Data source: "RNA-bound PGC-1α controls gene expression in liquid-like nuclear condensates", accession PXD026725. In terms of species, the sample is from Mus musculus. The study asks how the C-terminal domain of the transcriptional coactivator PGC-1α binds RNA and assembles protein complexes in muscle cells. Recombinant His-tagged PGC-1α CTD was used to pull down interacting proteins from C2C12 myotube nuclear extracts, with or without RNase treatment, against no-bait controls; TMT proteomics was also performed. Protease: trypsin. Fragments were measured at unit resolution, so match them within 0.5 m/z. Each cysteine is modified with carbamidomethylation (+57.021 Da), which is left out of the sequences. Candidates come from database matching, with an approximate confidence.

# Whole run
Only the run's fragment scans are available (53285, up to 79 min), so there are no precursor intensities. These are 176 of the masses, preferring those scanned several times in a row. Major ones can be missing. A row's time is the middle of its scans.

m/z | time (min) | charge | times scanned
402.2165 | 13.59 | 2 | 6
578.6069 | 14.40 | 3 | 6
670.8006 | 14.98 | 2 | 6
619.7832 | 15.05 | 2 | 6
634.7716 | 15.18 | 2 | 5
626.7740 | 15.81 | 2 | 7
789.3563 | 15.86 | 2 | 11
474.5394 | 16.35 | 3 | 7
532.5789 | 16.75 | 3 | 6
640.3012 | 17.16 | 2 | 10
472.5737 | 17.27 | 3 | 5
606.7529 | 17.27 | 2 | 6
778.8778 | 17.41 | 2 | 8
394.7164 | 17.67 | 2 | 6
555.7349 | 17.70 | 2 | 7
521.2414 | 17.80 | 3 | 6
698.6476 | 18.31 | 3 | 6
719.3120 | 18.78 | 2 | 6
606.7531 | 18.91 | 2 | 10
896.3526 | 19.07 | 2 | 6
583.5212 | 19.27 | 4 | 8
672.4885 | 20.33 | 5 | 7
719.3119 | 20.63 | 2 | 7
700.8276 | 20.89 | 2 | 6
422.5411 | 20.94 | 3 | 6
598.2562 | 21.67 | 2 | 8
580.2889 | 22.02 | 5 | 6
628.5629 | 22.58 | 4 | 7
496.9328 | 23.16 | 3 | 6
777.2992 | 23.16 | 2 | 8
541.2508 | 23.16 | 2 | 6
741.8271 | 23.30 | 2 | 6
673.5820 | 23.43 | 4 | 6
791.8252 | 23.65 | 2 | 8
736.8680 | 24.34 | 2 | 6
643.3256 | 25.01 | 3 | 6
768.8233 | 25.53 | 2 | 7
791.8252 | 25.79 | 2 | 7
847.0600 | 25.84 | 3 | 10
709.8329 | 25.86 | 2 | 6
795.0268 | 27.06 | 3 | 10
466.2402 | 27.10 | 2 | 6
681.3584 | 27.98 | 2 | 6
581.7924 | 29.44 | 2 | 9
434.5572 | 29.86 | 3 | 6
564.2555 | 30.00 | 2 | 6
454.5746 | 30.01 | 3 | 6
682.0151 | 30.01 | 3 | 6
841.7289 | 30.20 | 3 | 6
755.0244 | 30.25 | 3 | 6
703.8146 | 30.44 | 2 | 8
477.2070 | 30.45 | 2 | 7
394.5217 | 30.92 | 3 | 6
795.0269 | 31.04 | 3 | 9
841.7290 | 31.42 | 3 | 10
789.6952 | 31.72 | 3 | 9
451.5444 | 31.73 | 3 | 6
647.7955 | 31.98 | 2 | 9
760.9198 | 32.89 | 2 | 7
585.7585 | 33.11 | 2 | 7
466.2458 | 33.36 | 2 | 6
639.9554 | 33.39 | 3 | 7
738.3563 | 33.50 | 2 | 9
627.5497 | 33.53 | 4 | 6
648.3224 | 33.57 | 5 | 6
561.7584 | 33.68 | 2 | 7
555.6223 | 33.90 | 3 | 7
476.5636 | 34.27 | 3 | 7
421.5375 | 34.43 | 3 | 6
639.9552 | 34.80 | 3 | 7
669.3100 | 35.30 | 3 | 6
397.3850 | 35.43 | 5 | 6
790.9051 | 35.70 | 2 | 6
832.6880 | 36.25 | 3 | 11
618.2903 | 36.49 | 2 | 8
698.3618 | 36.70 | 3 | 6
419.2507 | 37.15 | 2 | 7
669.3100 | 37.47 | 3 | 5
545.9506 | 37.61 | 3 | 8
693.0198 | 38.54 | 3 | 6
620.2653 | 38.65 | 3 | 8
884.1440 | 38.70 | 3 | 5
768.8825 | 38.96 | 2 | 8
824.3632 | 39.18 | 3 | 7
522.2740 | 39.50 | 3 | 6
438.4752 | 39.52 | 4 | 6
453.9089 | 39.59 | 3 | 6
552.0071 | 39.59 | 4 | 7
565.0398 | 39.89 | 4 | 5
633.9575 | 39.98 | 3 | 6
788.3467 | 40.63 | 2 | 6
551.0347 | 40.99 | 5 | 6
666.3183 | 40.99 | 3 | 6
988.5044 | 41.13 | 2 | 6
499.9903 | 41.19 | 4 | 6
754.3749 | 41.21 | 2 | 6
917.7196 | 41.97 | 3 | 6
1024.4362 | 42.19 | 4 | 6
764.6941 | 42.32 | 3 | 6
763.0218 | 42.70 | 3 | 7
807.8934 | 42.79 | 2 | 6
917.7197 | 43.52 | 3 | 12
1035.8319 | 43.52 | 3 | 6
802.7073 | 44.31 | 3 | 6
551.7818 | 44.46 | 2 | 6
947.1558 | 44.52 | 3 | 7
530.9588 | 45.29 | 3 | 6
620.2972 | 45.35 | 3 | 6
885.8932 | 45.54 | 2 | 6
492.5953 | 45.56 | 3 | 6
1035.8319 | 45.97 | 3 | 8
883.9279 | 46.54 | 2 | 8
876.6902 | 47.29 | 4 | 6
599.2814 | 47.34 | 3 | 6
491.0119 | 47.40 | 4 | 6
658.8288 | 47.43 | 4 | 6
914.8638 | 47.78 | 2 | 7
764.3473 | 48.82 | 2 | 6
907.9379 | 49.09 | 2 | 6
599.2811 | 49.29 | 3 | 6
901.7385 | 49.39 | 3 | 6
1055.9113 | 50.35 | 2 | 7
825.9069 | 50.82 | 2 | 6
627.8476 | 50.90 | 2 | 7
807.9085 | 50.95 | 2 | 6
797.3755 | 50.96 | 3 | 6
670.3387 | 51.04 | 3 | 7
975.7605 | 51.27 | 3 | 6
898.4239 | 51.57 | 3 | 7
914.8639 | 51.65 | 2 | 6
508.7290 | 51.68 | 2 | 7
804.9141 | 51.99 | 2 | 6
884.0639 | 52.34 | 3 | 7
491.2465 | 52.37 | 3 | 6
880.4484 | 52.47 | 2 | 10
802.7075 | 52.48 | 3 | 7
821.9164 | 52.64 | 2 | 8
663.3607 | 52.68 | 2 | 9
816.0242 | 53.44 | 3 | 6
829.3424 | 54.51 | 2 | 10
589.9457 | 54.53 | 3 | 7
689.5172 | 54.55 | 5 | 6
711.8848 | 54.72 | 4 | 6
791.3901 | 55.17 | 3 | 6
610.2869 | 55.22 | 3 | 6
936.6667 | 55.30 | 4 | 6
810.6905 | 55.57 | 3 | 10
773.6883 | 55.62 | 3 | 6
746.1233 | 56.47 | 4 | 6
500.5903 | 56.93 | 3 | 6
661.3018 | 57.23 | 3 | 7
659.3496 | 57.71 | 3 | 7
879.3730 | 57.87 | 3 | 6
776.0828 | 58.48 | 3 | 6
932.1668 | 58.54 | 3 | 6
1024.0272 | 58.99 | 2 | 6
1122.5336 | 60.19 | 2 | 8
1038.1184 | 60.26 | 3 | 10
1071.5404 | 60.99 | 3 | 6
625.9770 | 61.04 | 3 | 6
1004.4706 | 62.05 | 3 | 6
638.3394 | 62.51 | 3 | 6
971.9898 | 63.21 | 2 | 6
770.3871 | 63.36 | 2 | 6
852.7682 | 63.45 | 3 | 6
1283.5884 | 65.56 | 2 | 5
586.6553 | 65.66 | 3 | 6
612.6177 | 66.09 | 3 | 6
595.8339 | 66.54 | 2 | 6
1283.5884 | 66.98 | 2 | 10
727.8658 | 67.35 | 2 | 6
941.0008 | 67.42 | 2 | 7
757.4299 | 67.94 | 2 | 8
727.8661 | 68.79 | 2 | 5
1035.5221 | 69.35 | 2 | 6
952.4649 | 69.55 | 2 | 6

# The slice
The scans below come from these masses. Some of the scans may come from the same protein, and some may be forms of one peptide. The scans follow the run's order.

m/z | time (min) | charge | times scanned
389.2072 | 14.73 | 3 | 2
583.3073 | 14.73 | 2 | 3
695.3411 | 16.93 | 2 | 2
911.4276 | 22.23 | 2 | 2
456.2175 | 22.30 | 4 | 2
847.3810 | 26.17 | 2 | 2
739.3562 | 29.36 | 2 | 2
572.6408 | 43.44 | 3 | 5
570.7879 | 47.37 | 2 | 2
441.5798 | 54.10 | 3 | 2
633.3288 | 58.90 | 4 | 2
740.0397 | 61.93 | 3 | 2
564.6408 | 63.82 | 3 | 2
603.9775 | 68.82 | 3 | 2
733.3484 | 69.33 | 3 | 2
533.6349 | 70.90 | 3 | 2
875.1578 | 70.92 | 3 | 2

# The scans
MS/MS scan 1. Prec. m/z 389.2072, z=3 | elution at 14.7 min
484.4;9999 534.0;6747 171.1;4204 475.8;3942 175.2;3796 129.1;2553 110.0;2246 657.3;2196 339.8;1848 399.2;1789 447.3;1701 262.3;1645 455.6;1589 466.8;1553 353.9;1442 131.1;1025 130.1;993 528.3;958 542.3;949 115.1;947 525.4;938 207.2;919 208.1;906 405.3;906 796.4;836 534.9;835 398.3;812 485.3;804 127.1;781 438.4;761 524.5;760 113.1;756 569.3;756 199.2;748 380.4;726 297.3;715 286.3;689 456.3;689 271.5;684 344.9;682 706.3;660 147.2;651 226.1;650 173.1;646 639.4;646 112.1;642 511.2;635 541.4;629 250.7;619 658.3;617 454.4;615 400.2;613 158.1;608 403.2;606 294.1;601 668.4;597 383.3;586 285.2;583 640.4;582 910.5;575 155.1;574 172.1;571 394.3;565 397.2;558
Match: VVGPREEHSR
Match probability: 0.99
Source protein: Pre-B-cell leukemia transcription factor-interacting protein 1 (Pbxip1, Q3TVI8)
Interpreted peaks: 110.0 = immonium H, 171.1 = a2, 175.2 = y1, 199.2 = b2, 262.3 = y2, 398.3 = y6-H2O++, 399.2 = y3, 400.2 = y3 iso1, 455.6 = y7++, 484.4 = y8++, 511.2 = y4-NH3, 528.3 = y4, 534.0 = y9++, 657.3 = y5, 658.3 = y5 iso1, 796.4 = y6-NH3, 910.5 = y7

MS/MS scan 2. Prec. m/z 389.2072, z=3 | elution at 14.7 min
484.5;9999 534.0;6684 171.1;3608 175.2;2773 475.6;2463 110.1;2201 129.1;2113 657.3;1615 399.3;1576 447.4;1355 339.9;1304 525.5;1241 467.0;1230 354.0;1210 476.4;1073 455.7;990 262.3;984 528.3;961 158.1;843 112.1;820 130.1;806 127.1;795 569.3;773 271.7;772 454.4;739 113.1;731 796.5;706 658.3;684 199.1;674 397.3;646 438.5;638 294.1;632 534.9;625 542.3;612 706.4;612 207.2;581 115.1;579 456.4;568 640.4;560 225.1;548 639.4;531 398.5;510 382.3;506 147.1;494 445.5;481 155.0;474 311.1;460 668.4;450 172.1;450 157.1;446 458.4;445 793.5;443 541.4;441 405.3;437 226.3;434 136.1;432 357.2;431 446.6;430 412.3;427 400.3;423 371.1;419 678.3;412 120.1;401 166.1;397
Same precursor as scan 1 and at about the same time. Recurring here: that scan's y1, y2, y3, y4, y5, y7++, y8++ and y9++.
Match: VVGPREEHSR
Match probability: 0.99
Source protein: Pre-B-cell leukemia transcription factor-interacting protein 1 (Pbxip1, Q3TVI8)
Interpreted peaks: 110.1 = immonium H, 157.1 = y1-H2O, 158.1 = y1-NH3, 171.1 = a2, 175.2 = y1, 199.1 = b2, 262.3 = y2, 399.3 = y3, 400.3 = y3 iso1, 455.7 = y7++, 484.5 = y8++, 528.3 = y4, 534.0 = y9++, 657.3 = y5, 658.3 = y5 iso1

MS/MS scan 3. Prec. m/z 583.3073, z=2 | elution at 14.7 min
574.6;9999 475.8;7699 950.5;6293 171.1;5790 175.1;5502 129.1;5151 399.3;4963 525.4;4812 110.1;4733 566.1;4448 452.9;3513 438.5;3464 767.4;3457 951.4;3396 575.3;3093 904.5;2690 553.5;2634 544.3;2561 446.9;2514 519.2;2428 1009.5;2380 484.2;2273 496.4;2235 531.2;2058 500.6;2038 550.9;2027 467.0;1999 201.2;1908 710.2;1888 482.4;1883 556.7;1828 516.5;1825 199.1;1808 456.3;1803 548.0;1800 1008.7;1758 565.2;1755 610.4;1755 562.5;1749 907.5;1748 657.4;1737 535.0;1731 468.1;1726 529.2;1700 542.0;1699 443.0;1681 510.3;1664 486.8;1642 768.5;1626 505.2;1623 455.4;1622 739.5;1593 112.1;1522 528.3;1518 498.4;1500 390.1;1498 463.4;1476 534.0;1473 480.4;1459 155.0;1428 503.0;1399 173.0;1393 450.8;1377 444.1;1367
The same neutral mass as scan 1, at another charge and at about the same time. The peaks in common include that scan's b2, y1, y3, y4, y5, y8++ and y9++.
Match: VVGPREEHSR
Match probability: 0.99
Source protein: Pre-B-cell leukemia transcription factor-interacting protein 1 (Pbxip1, Q3TVI8)
Interpreted peaks: 110.1 = immonium H, 171.1 = a2, 175.1 = y1, 199.1 = b2, 399.3 = y3, 452.9 = b8++, 484.2 = y8++, 510.3 = y4-H2O, 528.3 = y4, 534.0 = y9++, 574.6 = prec-H2O++, 657.4 = y5, 767.4 = b7, 768.5 = b7 iso1, 904.5 = b8

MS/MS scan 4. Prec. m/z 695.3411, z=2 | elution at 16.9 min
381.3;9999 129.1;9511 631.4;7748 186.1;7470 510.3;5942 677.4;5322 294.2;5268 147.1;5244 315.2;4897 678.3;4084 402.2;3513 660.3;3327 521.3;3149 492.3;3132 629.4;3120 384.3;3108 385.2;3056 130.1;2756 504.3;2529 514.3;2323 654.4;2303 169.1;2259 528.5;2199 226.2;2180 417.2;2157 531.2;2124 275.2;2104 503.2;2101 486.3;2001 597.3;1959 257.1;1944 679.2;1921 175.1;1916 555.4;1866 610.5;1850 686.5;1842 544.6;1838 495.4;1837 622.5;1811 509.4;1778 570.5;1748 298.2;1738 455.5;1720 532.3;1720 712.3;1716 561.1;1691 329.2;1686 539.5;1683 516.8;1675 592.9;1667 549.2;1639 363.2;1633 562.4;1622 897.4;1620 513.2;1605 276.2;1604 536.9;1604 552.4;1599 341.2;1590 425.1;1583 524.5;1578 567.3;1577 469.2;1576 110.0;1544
Match: KNYLASEDHGQK
Match probability: 0.35
Source protein: Kelch repeat and BTB domain-containing protein 3 (Kbtbd3, Q8BHI4), if the peptide is right
Interpreted peaks: 110.0 = immonium H, 129.1 = y1-H2O, 147.1 = y1, 226.2 = b2-NH3, 257.1 = y2-H2O, 275.2 = y2, 469.2 = y4, 562.4 = a5, 567.3 = y5-NH3, 631.4 = y11++, 677.4 = b6, 686.5 = prec-H2O++

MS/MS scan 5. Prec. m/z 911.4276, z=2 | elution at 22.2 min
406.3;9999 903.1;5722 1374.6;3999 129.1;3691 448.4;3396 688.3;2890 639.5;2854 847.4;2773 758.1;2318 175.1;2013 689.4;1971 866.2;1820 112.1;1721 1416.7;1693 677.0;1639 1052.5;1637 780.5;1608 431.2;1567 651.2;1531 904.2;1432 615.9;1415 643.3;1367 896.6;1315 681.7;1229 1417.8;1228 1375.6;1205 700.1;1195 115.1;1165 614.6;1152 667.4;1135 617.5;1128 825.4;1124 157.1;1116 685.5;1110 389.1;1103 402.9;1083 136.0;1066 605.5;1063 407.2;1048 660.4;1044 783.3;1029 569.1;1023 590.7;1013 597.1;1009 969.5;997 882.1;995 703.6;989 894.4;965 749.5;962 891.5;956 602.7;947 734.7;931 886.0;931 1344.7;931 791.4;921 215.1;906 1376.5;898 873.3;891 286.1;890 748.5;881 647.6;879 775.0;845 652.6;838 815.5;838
Match: KYRPPQGCSGVADCAR
Match probability: 0.99
Source protein: Pre-B-cell leukemia transcription factor-interacting protein 1 (Pbxip1, Q3TVI8)
Interpreted peaks: 136.0 = immonium Y, 157.1 = y1-H2O, 175.1 = y1, 406.3 = y3, 407.2 = y3 iso1, 431.2 = b3-NH3, 448.4 = b3, 590.7 = y11++, 615.9 = b11++, 639.5 = y12++, 748.5 = y7, 847.4 = y15++, 969.5 = b8-H2O, 1052.5 = y10, 1374.6 = y13, 1375.6 = y13 iso1, 1416.7 = b13, 1417.8 = b13 iso1

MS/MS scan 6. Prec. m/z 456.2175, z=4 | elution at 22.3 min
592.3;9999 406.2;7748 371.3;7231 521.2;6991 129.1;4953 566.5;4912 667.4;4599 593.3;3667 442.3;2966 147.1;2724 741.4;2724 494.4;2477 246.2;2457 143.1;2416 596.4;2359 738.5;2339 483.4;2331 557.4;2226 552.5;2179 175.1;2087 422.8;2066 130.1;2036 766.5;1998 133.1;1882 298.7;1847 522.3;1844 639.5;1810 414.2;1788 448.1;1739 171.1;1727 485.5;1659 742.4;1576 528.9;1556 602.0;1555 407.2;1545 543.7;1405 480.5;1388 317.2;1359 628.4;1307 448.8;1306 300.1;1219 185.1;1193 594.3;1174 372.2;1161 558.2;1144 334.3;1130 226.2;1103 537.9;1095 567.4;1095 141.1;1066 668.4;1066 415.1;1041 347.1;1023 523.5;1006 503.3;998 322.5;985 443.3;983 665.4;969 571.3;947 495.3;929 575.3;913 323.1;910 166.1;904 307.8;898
The same neutral mass as scan 5, at another charge and at about the same time. The peaks in common include scan 5's y1, y3 and y12++.
Match: KYRPPQGCSGVADCAR
Match probability: 0.99
Source protein: Pre-B-cell leukemia transcription factor-interacting protein 1 (Pbxip1, Q3TVI8)
Interpreted peaks: 175.1 = y1, 246.2 = y2, 406.2 = y3, 407.2 = y3 iso1, 414.2 = b7++, 494.4 = b8++, 521.2 = y4, 522.3 = y4 iso1, 537.9 = b9++, 566.5 = b10++, 592.3 = y5, 593.3 = y5 iso1, 639.5 = y12++

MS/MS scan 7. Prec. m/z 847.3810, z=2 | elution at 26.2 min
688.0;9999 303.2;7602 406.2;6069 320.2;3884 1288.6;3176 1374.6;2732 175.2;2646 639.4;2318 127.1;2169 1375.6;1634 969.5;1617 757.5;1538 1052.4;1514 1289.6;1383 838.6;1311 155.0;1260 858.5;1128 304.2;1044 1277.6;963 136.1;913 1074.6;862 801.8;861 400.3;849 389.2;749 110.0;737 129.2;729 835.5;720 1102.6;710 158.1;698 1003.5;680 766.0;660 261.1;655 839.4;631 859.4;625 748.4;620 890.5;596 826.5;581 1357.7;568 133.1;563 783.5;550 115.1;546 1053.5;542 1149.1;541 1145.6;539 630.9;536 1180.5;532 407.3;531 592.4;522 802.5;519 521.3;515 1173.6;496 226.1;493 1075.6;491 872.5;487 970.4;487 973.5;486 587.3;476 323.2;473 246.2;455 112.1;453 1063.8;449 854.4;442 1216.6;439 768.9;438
Against scan 5, the neutral mass is about 128.09 Da lighter. The peaks in common include scan 5's y1, y3, y7, y10, y12++ and y13. Moved by the same mass: that scan's b3 to 320.2 (b2 here), b13 to 1288.6 (b12 here).
Match: YRPPQGCSGVADCAR
Match probability: 0.99
Source protein: Pre-B-cell leukemia transcription factor-interacting protein 1 (Pbxip1, Q3TVI8)
Interpreted peaks: 158.1 = y1-NH3, 175.2 = y1, 246.2 = y2, 303.2 = b2-NH3, 320.2 = b2, 400.3 = b3-NH3, 406.2 = y3, 407.3 = y3 iso1, 521.3 = y4, 592.4 = y5, 639.4 = y12++, 688.0 = y13++, 748.4 = y7, 766.0 = y14++, 835.5 = y8, 838.6 = prec-H2O++, 859.4 = b7, 1003.5 = b9, 1052.4 = y10, 1053.5 = y10 iso1, 1074.6 = a10, 1102.6 = b10, 1145.6 = a11, 1173.6 = b11, 1180.5 = y11, 1277.6 = y12, 1288.6 = b12, 1289.6 = b12 iso1, 1357.7 = y13-NH3, 1374.6 = y13, 1375.6 = y13 iso1

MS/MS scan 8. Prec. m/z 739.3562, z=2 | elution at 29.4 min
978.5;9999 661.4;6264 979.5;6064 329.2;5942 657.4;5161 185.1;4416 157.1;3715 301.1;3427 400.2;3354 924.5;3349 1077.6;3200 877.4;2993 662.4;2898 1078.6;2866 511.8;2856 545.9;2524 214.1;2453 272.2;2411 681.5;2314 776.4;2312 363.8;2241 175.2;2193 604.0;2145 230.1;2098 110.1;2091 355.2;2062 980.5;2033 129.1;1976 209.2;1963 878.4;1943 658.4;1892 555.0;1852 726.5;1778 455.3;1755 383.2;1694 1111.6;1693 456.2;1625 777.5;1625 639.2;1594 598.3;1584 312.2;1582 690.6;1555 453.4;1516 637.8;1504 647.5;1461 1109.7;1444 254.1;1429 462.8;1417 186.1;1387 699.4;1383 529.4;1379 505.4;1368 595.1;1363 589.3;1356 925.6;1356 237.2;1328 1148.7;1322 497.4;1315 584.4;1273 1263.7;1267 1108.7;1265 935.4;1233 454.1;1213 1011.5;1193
Match: HPFAFM[+15.9949]PFSAGPR
Match probability: 0.95
Source protein: Cytochrome P450 4B1 (Cyp4b1, Q64462)
Interpreted peaks: 157.1 = y1-H2O, 175.2 = y1, 254.1 = y2-H2O, 272.2 = y2, 312.2 = y3-NH3, 329.2 = y3, 383.2 = y4-NH3, 400.2 = y4, 878.4 = y8

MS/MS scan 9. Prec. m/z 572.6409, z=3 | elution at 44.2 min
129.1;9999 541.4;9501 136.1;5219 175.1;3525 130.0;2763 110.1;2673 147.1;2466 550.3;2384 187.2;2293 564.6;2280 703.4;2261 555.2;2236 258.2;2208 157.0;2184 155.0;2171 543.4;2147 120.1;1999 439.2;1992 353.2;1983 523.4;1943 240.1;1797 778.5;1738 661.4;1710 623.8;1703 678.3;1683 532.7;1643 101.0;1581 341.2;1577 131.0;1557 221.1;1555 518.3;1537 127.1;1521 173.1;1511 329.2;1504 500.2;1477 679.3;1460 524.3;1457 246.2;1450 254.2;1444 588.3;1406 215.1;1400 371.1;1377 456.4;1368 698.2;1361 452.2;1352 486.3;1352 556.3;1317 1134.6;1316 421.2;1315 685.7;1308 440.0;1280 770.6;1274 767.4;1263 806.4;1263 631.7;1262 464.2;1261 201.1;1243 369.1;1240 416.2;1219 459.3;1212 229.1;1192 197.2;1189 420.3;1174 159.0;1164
Match: no confident match

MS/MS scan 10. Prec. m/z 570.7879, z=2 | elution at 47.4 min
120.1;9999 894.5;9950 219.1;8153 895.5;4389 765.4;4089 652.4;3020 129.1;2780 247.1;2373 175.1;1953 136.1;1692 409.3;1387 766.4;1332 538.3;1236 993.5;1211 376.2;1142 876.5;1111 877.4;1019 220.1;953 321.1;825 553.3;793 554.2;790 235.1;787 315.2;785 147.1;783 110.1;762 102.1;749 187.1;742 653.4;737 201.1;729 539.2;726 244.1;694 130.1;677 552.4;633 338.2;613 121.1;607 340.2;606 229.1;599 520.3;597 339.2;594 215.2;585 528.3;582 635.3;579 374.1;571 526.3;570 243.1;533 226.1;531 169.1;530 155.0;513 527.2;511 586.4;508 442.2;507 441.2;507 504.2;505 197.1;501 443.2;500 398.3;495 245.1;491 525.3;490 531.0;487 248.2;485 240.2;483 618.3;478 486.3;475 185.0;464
Match: FVELNEAYR
Match probability: 0.99
Source protein: DnaJ homolog subfamily C member 4 (Dnajc4, Q9D844)
Interpreted peaks: 136.1 = immonium Y, 175.1 = y1, 219.1 = a2, 229.1 = b2-H2O, 247.1 = b2, 321.1 = y2-NH3, 338.2 = y2, 376.2 = b3, 409.3 = y3, 520.3 = y4-H2O, 538.3 = y4, 635.3 = y5-NH3, 652.4 = y5, 653.4 = y5 iso1, 765.4 = y6, 766.4 = y6 iso1, 876.5 = y7-H2O, 894.5 = y7, 895.5 = y7 iso1, 993.5 = y8

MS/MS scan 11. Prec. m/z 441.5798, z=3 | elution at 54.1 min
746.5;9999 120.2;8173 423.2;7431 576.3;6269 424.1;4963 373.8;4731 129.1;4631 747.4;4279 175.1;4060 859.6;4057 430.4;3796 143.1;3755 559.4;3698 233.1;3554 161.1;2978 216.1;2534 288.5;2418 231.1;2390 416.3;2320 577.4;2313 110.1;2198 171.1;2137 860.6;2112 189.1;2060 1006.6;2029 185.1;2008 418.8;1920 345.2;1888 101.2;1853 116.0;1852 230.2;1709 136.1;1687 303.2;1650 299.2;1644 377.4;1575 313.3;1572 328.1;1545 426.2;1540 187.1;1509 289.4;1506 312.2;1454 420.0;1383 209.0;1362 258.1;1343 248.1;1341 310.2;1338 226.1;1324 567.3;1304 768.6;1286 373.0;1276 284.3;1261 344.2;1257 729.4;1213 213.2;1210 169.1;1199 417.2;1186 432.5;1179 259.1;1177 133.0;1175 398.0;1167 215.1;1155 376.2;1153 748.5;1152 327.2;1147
Match: TSQFLGICIKR
Match probability: 0.99
Source protein: Large ribosomal subunit protein bL19m (Mrpl19, Q9D338)
Interpreted peaks: 120.2 = immonium F, 161.1 = a2, 171.1 = b2-H2O, 175.1 = y1, 189.1 = b2, 303.2 = y2, 345.2 = y5++, 373.8 = y6++, 416.3 = y3, 430.4 = y7++, 576.3 = y4, 729.4 = b7-H2O or y6-NH3, 746.5 = y6, 859.6 = y7, 860.6 = y7 iso1, 1006.6 = y8

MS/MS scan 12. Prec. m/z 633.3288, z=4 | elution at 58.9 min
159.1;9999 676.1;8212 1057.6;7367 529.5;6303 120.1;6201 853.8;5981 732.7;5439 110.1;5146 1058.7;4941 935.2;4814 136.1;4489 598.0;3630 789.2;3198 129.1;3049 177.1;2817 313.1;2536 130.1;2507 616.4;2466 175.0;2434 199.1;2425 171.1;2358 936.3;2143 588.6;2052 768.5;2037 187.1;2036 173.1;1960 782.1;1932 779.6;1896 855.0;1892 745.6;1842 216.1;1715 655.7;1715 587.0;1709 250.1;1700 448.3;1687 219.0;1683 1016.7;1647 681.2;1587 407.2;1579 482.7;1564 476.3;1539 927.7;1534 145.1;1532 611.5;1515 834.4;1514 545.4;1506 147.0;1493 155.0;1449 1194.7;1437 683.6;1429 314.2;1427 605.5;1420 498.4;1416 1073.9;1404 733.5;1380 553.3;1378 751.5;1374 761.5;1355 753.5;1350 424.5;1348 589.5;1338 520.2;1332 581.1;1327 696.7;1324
Match: SVPTNYYELLGVHPGASAEEIKR
Match probability: 0.99
Source protein: DnaJ homolog subfamily C member 4 (Dnajc4, Q9D844)
Interpreted peaks: 110.1 = immonium H, 136.1 = immonium Y, 159.1 = a2, 175.0 = y1, 187.1 = b2, 529.5 = y10++, 545.4 = y4, 598.0 = y11++, 676.1 = y13++, 732.7 = y14++, 745.6 = y6, 789.2 = y15++, 853.8 = y16++, 935.2 = y17++, 1016.7 = y18++, 1057.6 = y10, 1058.7 = y10 iso1, 1073.9 = y19++, 1194.7 = y11

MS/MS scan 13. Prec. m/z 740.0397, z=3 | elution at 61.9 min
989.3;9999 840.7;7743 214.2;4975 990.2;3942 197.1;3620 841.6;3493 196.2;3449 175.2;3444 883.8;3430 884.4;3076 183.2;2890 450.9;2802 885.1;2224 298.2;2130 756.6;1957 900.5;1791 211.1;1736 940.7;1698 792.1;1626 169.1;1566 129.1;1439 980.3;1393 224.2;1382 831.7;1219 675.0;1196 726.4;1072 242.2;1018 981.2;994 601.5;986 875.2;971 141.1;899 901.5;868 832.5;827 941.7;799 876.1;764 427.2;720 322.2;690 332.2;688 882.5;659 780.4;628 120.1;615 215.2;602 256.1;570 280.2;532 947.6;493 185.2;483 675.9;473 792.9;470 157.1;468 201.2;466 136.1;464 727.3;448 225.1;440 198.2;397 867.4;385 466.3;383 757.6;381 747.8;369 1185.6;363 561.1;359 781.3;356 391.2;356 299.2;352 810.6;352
Match: QLPLSPAYFGEDGIFRHDR
Match probability: 0.99
Source protein: Pre-B-cell leukemia transcription factor-interacting protein 1 (Pbxip1, Q3TVI8)
Interpreted peaks: 120.1 = immonium F, 136.1 = immonium Y, 157.1 = y1-H2O, 175.2 = y1, 214.2 = a2 or y3++, 224.2 = b2-H2O, 242.2 = b2, 322.2 = b3-NH3, 427.2 = y3, 450.9 = y7++, 601.5 = y10++, 675.0 = y11++, 756.6 = y12++, 792.1 = y13++, 831.7 = y14-H2O++, 840.7 = y14++, 875.2 = y15-H2O++, 882.5 = y7-H2O, 883.8 = y15++, 900.5 = y7, 901.5 = y7 iso1, 940.7 = y16++, 989.3 = y17++, 1185.6 = b11-H2O

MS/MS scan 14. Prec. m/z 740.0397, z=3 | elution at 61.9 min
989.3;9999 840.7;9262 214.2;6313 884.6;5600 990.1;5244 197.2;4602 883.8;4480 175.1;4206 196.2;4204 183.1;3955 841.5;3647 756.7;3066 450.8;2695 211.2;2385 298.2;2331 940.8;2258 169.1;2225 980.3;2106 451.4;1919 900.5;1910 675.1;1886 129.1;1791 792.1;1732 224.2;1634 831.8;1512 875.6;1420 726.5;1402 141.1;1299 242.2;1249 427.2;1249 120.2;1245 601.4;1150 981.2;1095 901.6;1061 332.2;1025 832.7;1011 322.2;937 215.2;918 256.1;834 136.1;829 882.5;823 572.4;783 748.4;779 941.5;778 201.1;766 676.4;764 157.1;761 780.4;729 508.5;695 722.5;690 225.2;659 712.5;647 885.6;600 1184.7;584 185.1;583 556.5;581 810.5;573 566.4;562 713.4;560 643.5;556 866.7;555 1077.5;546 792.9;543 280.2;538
Same precursor as scan 13 and at about the same time. Recurring here: scan 13's y10++, y11++, y12++, y13++, y14++, y15++, y16++ and y17++.
Match: QLPLSPAYFGEDGIFRHDR
Match probability: 0.99
Source protein: Pre-B-cell leukemia transcription factor-interacting protein 1 (Pbxip1, Q3TVI8)
Interpreted peaks: 120.2 = immonium F, 136.1 = immonium Y, 157.1 = y1-H2O, 175.1 = y1, 214.2 = a2, 224.2 = b2-H2O, 242.2 = b2, 322.2 = b3-NH3, 427.2 = y3, 508.5 = y8++, 566.4 = y4-NH3, 601.4 = y10++, 675.1 = y11++, 712.5 = y5-H2O, 756.7 = y12++, 792.1 = y13++, 840.7 = y14++, 882.5 = y7-H2O, 883.8 = y15++, 900.5 = y7, 901.6 = y7 iso1, 940.8 = y16++, 989.3 = y17++

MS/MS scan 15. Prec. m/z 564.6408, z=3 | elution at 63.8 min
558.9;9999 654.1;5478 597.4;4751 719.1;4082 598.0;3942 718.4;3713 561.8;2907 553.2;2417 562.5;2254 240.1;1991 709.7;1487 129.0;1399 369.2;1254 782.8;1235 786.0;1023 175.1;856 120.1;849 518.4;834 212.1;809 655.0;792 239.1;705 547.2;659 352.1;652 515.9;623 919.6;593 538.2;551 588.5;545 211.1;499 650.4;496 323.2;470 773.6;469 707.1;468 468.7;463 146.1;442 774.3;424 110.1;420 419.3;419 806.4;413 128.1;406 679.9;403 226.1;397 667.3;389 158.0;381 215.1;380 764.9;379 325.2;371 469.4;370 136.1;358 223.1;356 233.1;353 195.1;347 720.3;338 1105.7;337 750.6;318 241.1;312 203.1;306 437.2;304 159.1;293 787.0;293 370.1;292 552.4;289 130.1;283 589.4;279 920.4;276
Match: QQELASVLREYLSR
Match probability: 0.99
Source protein: Pre-B-cell leukemia transcription factor-interacting protein 1 (Pbxip1, Q3TVI8)
Interpreted peaks: 129.0 = b2++, 136.1 = immonium Y, 175.1 = y1, 239.1 = b2-H2O, 240.1 = b2-NH3, 369.2 = b3-NH3 or y9-H2O+++, 468.7 = y7++, 518.4 = y8++, 538.2 = y4, 553.2 = b5-NH3 or y9-H2O++, 558.9 = prec-H2O+++, 561.8 = y9++, 597.4 = y10++, 654.1 = y11++, 667.3 = y5, 709.7 = y12-H2O++ or y12-NH3++, 718.4 = y12++, 782.8 = y13++, 806.4 = y6-NH3

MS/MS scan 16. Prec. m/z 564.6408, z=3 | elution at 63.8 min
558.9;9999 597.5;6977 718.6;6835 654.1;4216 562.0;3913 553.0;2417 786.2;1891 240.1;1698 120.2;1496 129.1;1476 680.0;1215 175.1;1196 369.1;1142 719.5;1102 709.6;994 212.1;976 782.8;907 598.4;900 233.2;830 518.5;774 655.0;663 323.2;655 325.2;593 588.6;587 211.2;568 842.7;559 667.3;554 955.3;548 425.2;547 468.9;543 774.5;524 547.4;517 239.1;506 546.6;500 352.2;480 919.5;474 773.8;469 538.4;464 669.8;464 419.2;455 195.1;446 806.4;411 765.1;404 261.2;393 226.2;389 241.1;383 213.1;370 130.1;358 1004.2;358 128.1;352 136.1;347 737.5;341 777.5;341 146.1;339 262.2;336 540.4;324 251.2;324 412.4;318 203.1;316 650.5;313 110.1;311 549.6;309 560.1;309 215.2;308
Same precursor as scan 15 and at about the same time. Shared peaks include scan 15's y5, y7++, y8++, y9++, y10++, y11++, y12++ and y13++.
Match: QQELASVLREYLSR
Match probability: 0.99
Source protein: Pre-B-cell leukemia transcription factor-interacting protein 1 (Pbxip1, Q3TVI8)
Interpreted peaks: 129.1 = b2++, 136.1 = immonium Y, 175.1 = y1, 239.1 = b2-H2O, 240.1 = b2-NH3, 369.1 = b3-NH3 or y9-H2O+++, 468.9 = y7++, 518.5 = y8++, 538.4 = y4, 553.0 = y9-H2O++, 558.9 = prec-H2O+++, 562.0 = y9++, 597.5 = y10++, 654.1 = y11++, 667.3 = y5, 709.6 = y12-H2O++, 718.6 = y12++, 782.8 = y13++, 806.4 = y6-NH3

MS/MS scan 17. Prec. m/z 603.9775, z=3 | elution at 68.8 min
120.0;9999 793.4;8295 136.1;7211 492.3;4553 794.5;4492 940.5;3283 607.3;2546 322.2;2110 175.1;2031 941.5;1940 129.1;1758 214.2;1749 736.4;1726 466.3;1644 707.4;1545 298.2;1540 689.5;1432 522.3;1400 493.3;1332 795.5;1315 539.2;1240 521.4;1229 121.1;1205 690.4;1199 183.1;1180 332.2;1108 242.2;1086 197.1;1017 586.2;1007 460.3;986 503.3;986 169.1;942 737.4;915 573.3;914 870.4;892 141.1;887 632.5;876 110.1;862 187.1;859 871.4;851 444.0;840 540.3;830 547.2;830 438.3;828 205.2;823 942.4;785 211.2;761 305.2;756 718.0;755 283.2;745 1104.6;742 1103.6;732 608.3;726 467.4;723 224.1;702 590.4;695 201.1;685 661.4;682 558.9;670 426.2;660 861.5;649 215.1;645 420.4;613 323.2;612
Compared with scan 13, the neutral mass is about 408.19 Da lighter. Recurring here: scan 13's b2 and y1. Moved by the same mass: scan 13's y7 to 492.3 (y4 here).
Match: QLPLSPAYFGEDGIFR
Match probability: 0.99
Source protein: Pre-B-cell leukemia transcription factor-interacting protein 1 (Pbxip1, Q3TVI8)
Interpreted peaks: 120.0 = immonium F, 136.1 = immonium Y, 175.1 = y1, 214.2 = a2, 224.1 = b2-H2O, 242.2 = b2, 305.2 = y2-NH3, 322.2 = y2, 492.3 = y4, 493.3 = y4 iso1, 521.4 = b5-H2O, 522.3 = b5-NH3, 539.2 = b5, 607.3 = y5, 608.3 = y5 iso1, 689.5 = b7-H2O, 707.4 = b7, 736.4 = y6, 737.4 = y6 iso1, 793.4 = y7, 794.5 = y7 iso1, 870.4 = b8, 940.5 = y8, 941.5 = y8 iso1, 1103.6 = y9

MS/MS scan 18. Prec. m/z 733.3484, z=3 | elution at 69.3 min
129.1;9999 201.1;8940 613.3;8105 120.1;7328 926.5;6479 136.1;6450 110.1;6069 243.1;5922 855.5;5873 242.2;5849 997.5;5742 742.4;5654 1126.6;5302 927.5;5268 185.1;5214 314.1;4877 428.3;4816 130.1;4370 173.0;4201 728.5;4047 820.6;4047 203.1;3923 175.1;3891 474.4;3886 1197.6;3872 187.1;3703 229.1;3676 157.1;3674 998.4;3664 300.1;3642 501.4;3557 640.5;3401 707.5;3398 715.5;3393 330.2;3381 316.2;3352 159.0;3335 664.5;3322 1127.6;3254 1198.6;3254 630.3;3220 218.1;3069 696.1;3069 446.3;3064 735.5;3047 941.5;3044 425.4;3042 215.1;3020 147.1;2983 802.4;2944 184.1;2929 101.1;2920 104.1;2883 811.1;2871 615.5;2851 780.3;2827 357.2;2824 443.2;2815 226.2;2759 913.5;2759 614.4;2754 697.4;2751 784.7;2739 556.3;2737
Match: ADIQMALEEAEAALEHEEAK
Match probability: 0.99
Source protein: Myosin-3 (Myh3, P13541)
Interpreted peaks: 104.1 = immonium M, 110.1 = immonium H, 129.1 = y1-H2O, 147.1 = y1, 159.0 = a2, 187.1 = b2, 218.1 = y2, 300.1 = b3, 428.3 = b4, 443.2 = y12+++, 613.3 = y5, 614.4 = y5 iso1, 630.3 = b6, 728.5 = y13++, 742.4 = y6, 784.7 = b15-H2O++ or y14++, 820.6 = y15++, 855.5 = y7, 926.5 = y8, 997.5 = y9, 998.4 = y9 iso1, 1126.6 = y10, 1127.6 = y10 iso1, 1197.6 = y11, 1198.6 = y11 iso1

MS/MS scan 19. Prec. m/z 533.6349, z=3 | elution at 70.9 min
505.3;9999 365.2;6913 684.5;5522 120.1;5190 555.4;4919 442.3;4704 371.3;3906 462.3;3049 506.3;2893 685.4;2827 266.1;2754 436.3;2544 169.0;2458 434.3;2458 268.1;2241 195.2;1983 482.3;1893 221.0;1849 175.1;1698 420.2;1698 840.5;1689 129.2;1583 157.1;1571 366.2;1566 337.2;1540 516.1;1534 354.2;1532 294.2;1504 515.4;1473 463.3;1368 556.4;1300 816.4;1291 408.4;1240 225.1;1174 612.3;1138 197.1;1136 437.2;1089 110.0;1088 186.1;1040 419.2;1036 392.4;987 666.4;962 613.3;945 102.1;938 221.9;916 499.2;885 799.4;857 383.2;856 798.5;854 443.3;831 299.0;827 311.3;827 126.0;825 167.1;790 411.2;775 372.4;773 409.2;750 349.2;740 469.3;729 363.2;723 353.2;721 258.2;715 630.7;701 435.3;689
Match: QEGLALFGVELAPVR
Match probability: 0.99
Source protein: Pre-B-cell leukemia transcription factor-interacting protein 1 (Pbxip1, Q3TVI8)
Interpreted peaks: 120.1 = immonium F, 157.1 = y1-H2O, 175.1 = y1, 258.2 = b2, 353.2 = y3-H2O, 354.2 = y3-NH3, 371.3 = y3, 372.4 = y3 iso1, 392.4 = y7++, 411.2 = b4-NH3, 442.3 = y4, 443.3 = y4 iso1, 499.2 = b5, 555.4 = y5, 556.4 = y5 iso1, 612.3 = b6, 666.4 = y6-H2O, 684.5 = y6, 685.4 = y6 iso1, 798.5 = b8-H2O, 816.4 = b8, 840.5 = y8

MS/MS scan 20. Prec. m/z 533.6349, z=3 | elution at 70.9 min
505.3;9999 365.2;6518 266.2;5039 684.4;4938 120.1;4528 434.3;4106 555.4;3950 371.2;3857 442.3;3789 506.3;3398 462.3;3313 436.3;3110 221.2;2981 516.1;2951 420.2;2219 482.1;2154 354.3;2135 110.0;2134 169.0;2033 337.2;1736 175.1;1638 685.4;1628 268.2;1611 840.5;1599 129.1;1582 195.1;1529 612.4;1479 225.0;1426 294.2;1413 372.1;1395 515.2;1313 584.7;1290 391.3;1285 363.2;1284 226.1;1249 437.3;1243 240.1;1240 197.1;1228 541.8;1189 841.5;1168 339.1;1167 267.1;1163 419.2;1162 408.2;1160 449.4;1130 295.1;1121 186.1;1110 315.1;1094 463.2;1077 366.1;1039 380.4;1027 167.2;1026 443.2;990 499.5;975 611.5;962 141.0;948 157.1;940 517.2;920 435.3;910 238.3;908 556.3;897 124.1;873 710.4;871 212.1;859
Same precursor as scan 19 and at about the same time. Recurring here: scan 19's b6, y1, y3, y4, y5, y6 and y8.
Match: QEGLALFGVELAPVR
Match probability: 0.99
Source protein: Pre-B-cell leukemia transcription factor-interacting protein 1 (Pbxip1, Q3TVI8)
Interpreted peaks: 120.1 = immonium F, 157.1 = y1-H2O, 175.1 = y1, 240.1 = b2-H2O, 315.1 = b3, 354.3 = y3-NH3, 371.2 = y3, 372.1 = y3 iso1, 380.4 = b7++, 442.3 = y4, 443.2 = y4 iso1, 449.4 = b9-H2O++, 555.4 = y5, 556.3 = y5 iso1, 612.4 = b6, 684.4 = y6, 685.4 = y6 iso1, 840.5 = y8

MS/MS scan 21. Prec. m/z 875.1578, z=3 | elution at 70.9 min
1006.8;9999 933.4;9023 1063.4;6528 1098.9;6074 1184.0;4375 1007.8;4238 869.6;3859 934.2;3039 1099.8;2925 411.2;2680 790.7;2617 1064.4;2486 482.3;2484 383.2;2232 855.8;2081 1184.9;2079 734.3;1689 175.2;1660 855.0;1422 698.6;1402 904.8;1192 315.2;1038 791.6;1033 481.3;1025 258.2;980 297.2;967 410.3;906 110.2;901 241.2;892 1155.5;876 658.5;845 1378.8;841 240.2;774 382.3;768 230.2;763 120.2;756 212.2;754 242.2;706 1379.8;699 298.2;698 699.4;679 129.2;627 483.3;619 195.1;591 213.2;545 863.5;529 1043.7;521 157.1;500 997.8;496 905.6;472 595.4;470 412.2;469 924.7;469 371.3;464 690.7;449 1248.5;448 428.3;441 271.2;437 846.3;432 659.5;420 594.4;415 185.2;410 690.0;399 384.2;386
Against scan 19, this peptide measures about 1024.57 Da heavier. Shared peaks include that scan's b2 and y1. Moved by the same mass, divided by the ion's charge: that scan's y7++ to 904.8 (y16++ here).
Match: QEGLALFGVELAPVRQQELASVLR
Match probability: 0.99
Source protein: Pre-B-cell leukemia transcription factor-interacting protein 1 (Pbxip1, Q3TVI8)
Interpreted peaks: 120.2 = immonium F, 157.1 = y1-H2O, 175.2 = y1, 230.2 = a2, 240.2 = b2-H2O, 241.2 = b2-NH3, 258.2 = b2, 271.2 = y2-NH3, 297.2 = b3-H2O, 315.2 = b3, 410.3 = b4-H2O, 411.2 = b4-NH3, 412.2 = b4-NH3 iso1, 428.3 = b4, 481.3 = b5-H2O, 482.3 = b5-NH3, 483.3 = b5-NH3 iso1, 594.4 = b6-H2O, 595.4 = b6-NH3, 658.5 = y6, 659.5 = y6 iso1, 698.6 = y12++, 734.3 = y13++, 790.7 = y14++, 855.0 = y15++ or b16++, 869.6 = prec-H2O+++, 904.8 = y16++, 933.4 = y17++, 1006.8 = y18++, 1043.7 = y9, 1063.4 = y19++, 1098.9 = y20++, 1155.5 = y21++, 1184.0 = y22++, 1248.5 = y23++, 1378.8 = y12-NH3, 1379.8 = y12-NH3 iso1

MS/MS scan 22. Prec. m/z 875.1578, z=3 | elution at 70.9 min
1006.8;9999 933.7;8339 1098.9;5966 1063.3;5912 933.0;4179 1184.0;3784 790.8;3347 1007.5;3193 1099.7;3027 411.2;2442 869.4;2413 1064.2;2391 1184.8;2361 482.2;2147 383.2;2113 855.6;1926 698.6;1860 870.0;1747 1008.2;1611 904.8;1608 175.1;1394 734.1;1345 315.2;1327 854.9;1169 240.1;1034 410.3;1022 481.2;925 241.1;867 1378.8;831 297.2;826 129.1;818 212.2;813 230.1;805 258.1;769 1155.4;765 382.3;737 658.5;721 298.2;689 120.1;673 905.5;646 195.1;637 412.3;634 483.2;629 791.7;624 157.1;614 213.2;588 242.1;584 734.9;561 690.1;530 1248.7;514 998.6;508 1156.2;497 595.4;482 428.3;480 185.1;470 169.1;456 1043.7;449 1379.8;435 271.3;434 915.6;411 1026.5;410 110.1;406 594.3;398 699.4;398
Same precursor as scan 21 and at about the same time. The peaks in common include scan 21's y13++, y16++, y17++, y18++, y19++, y20++, y21++ and y22++.
Match: QEGLALFGVELAPVRQQELASVLR
Match probability: 0.99
Source protein: Pre-B-cell leukemia transcription factor-interacting protein 1 (Pbxip1, Q3TVI8)
Interpreted peaks: 120.1 = immonium F, 157.1 = y1-H2O, 175.1 = y1, 230.1 = a2, 240.1 = b2-H2O, 258.1 = b2, 271.3 = y2-NH3, 297.2 = b3-H2O, 315.2 = b3, 410.3 = b4-H2O, 411.2 = b4-NH3, 412.3 = b4-NH3 iso1, 428.3 = b4, 481.2 = b5-H2O, 482.2 = b5-NH3, 483.2 = b5-NH3 iso1, 594.3 = b6-H2O, 595.4 = b6-NH3, 658.5 = y6, 698.6 = y12++, 734.1 = y13++, 790.8 = y14++ or b15++, 854.9 = y15++ or b16++, 869.4 = prec-H2O+++, 904.8 = y16++, 933.0 = y17++, 1006.8 = y18++, 1043.7 = y9, 1063.3 = y19++, 1098.9 = y20++, 1155.4 = y21++, 1184.0 = y22++, 1378.8 = y12-NH3, 1379.8 = y12-NH3 iso1

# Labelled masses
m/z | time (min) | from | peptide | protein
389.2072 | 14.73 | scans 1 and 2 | VVGPREEHSR | Pbxip1
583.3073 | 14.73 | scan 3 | VVGPREEHSR | Pbxip1
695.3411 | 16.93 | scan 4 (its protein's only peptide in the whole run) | KNYLASEDHGQK (only a guess) | Kbtbd3, if the peptide is right (rests on one peptide)
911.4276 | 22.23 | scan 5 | KYRPPQGCSGVADCAR | Pbxip1
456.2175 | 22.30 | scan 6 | KYRPPQGCSGVADCAR | Pbxip1
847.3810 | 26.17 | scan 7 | YRPPQGCSGVADCAR | Pbxip1
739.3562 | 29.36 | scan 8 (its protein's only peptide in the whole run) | HPFAFM[+15.9949]PFSAGPR | Cyp4b1 (rests on one peptide)
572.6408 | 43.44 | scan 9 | unknown | -
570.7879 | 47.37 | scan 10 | FVELNEAYR | Dnajc4
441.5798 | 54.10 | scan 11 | TSQFLGICIKR | Mrpl19
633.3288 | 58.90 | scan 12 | SVPTNYYELLGVHPGASAEEIKR | Dnajc4
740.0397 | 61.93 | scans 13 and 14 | QLPLSPAYFGEDGIFRHDR | Pbxip1
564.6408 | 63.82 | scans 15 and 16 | QQELASVLREYLSR | Pbxip1
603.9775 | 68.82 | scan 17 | QLPLSPAYFGEDGIFR | Pbxip1
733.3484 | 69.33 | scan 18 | ADIQMALEEAEAALEHEEAK | Myh3
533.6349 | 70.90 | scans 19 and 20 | QEGLALFGVELAPVR | Pbxip1
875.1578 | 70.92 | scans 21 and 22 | QEGLALFGVELAPVRQQELASVLR | Pbxip1

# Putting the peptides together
- Scans 1, 2, 3, 5, 6, 7, 13, 14, 15, 16, 17, 19, 20, 21 and 22: 8 peptides of Pre-B-cell leukemia transcription factor-interacting protein 1 (Pbxip1, Q3TVI8). These scans cover residues 577-621, 631-649 and 710-719 of its 727 residues.
- Scans 10 and 12: 2 peptides of DnaJ homolog subfamily C member 4 (Dnajc4, Q9D844). These scans cover residues 33-55 and 79-87 of its 244 residues.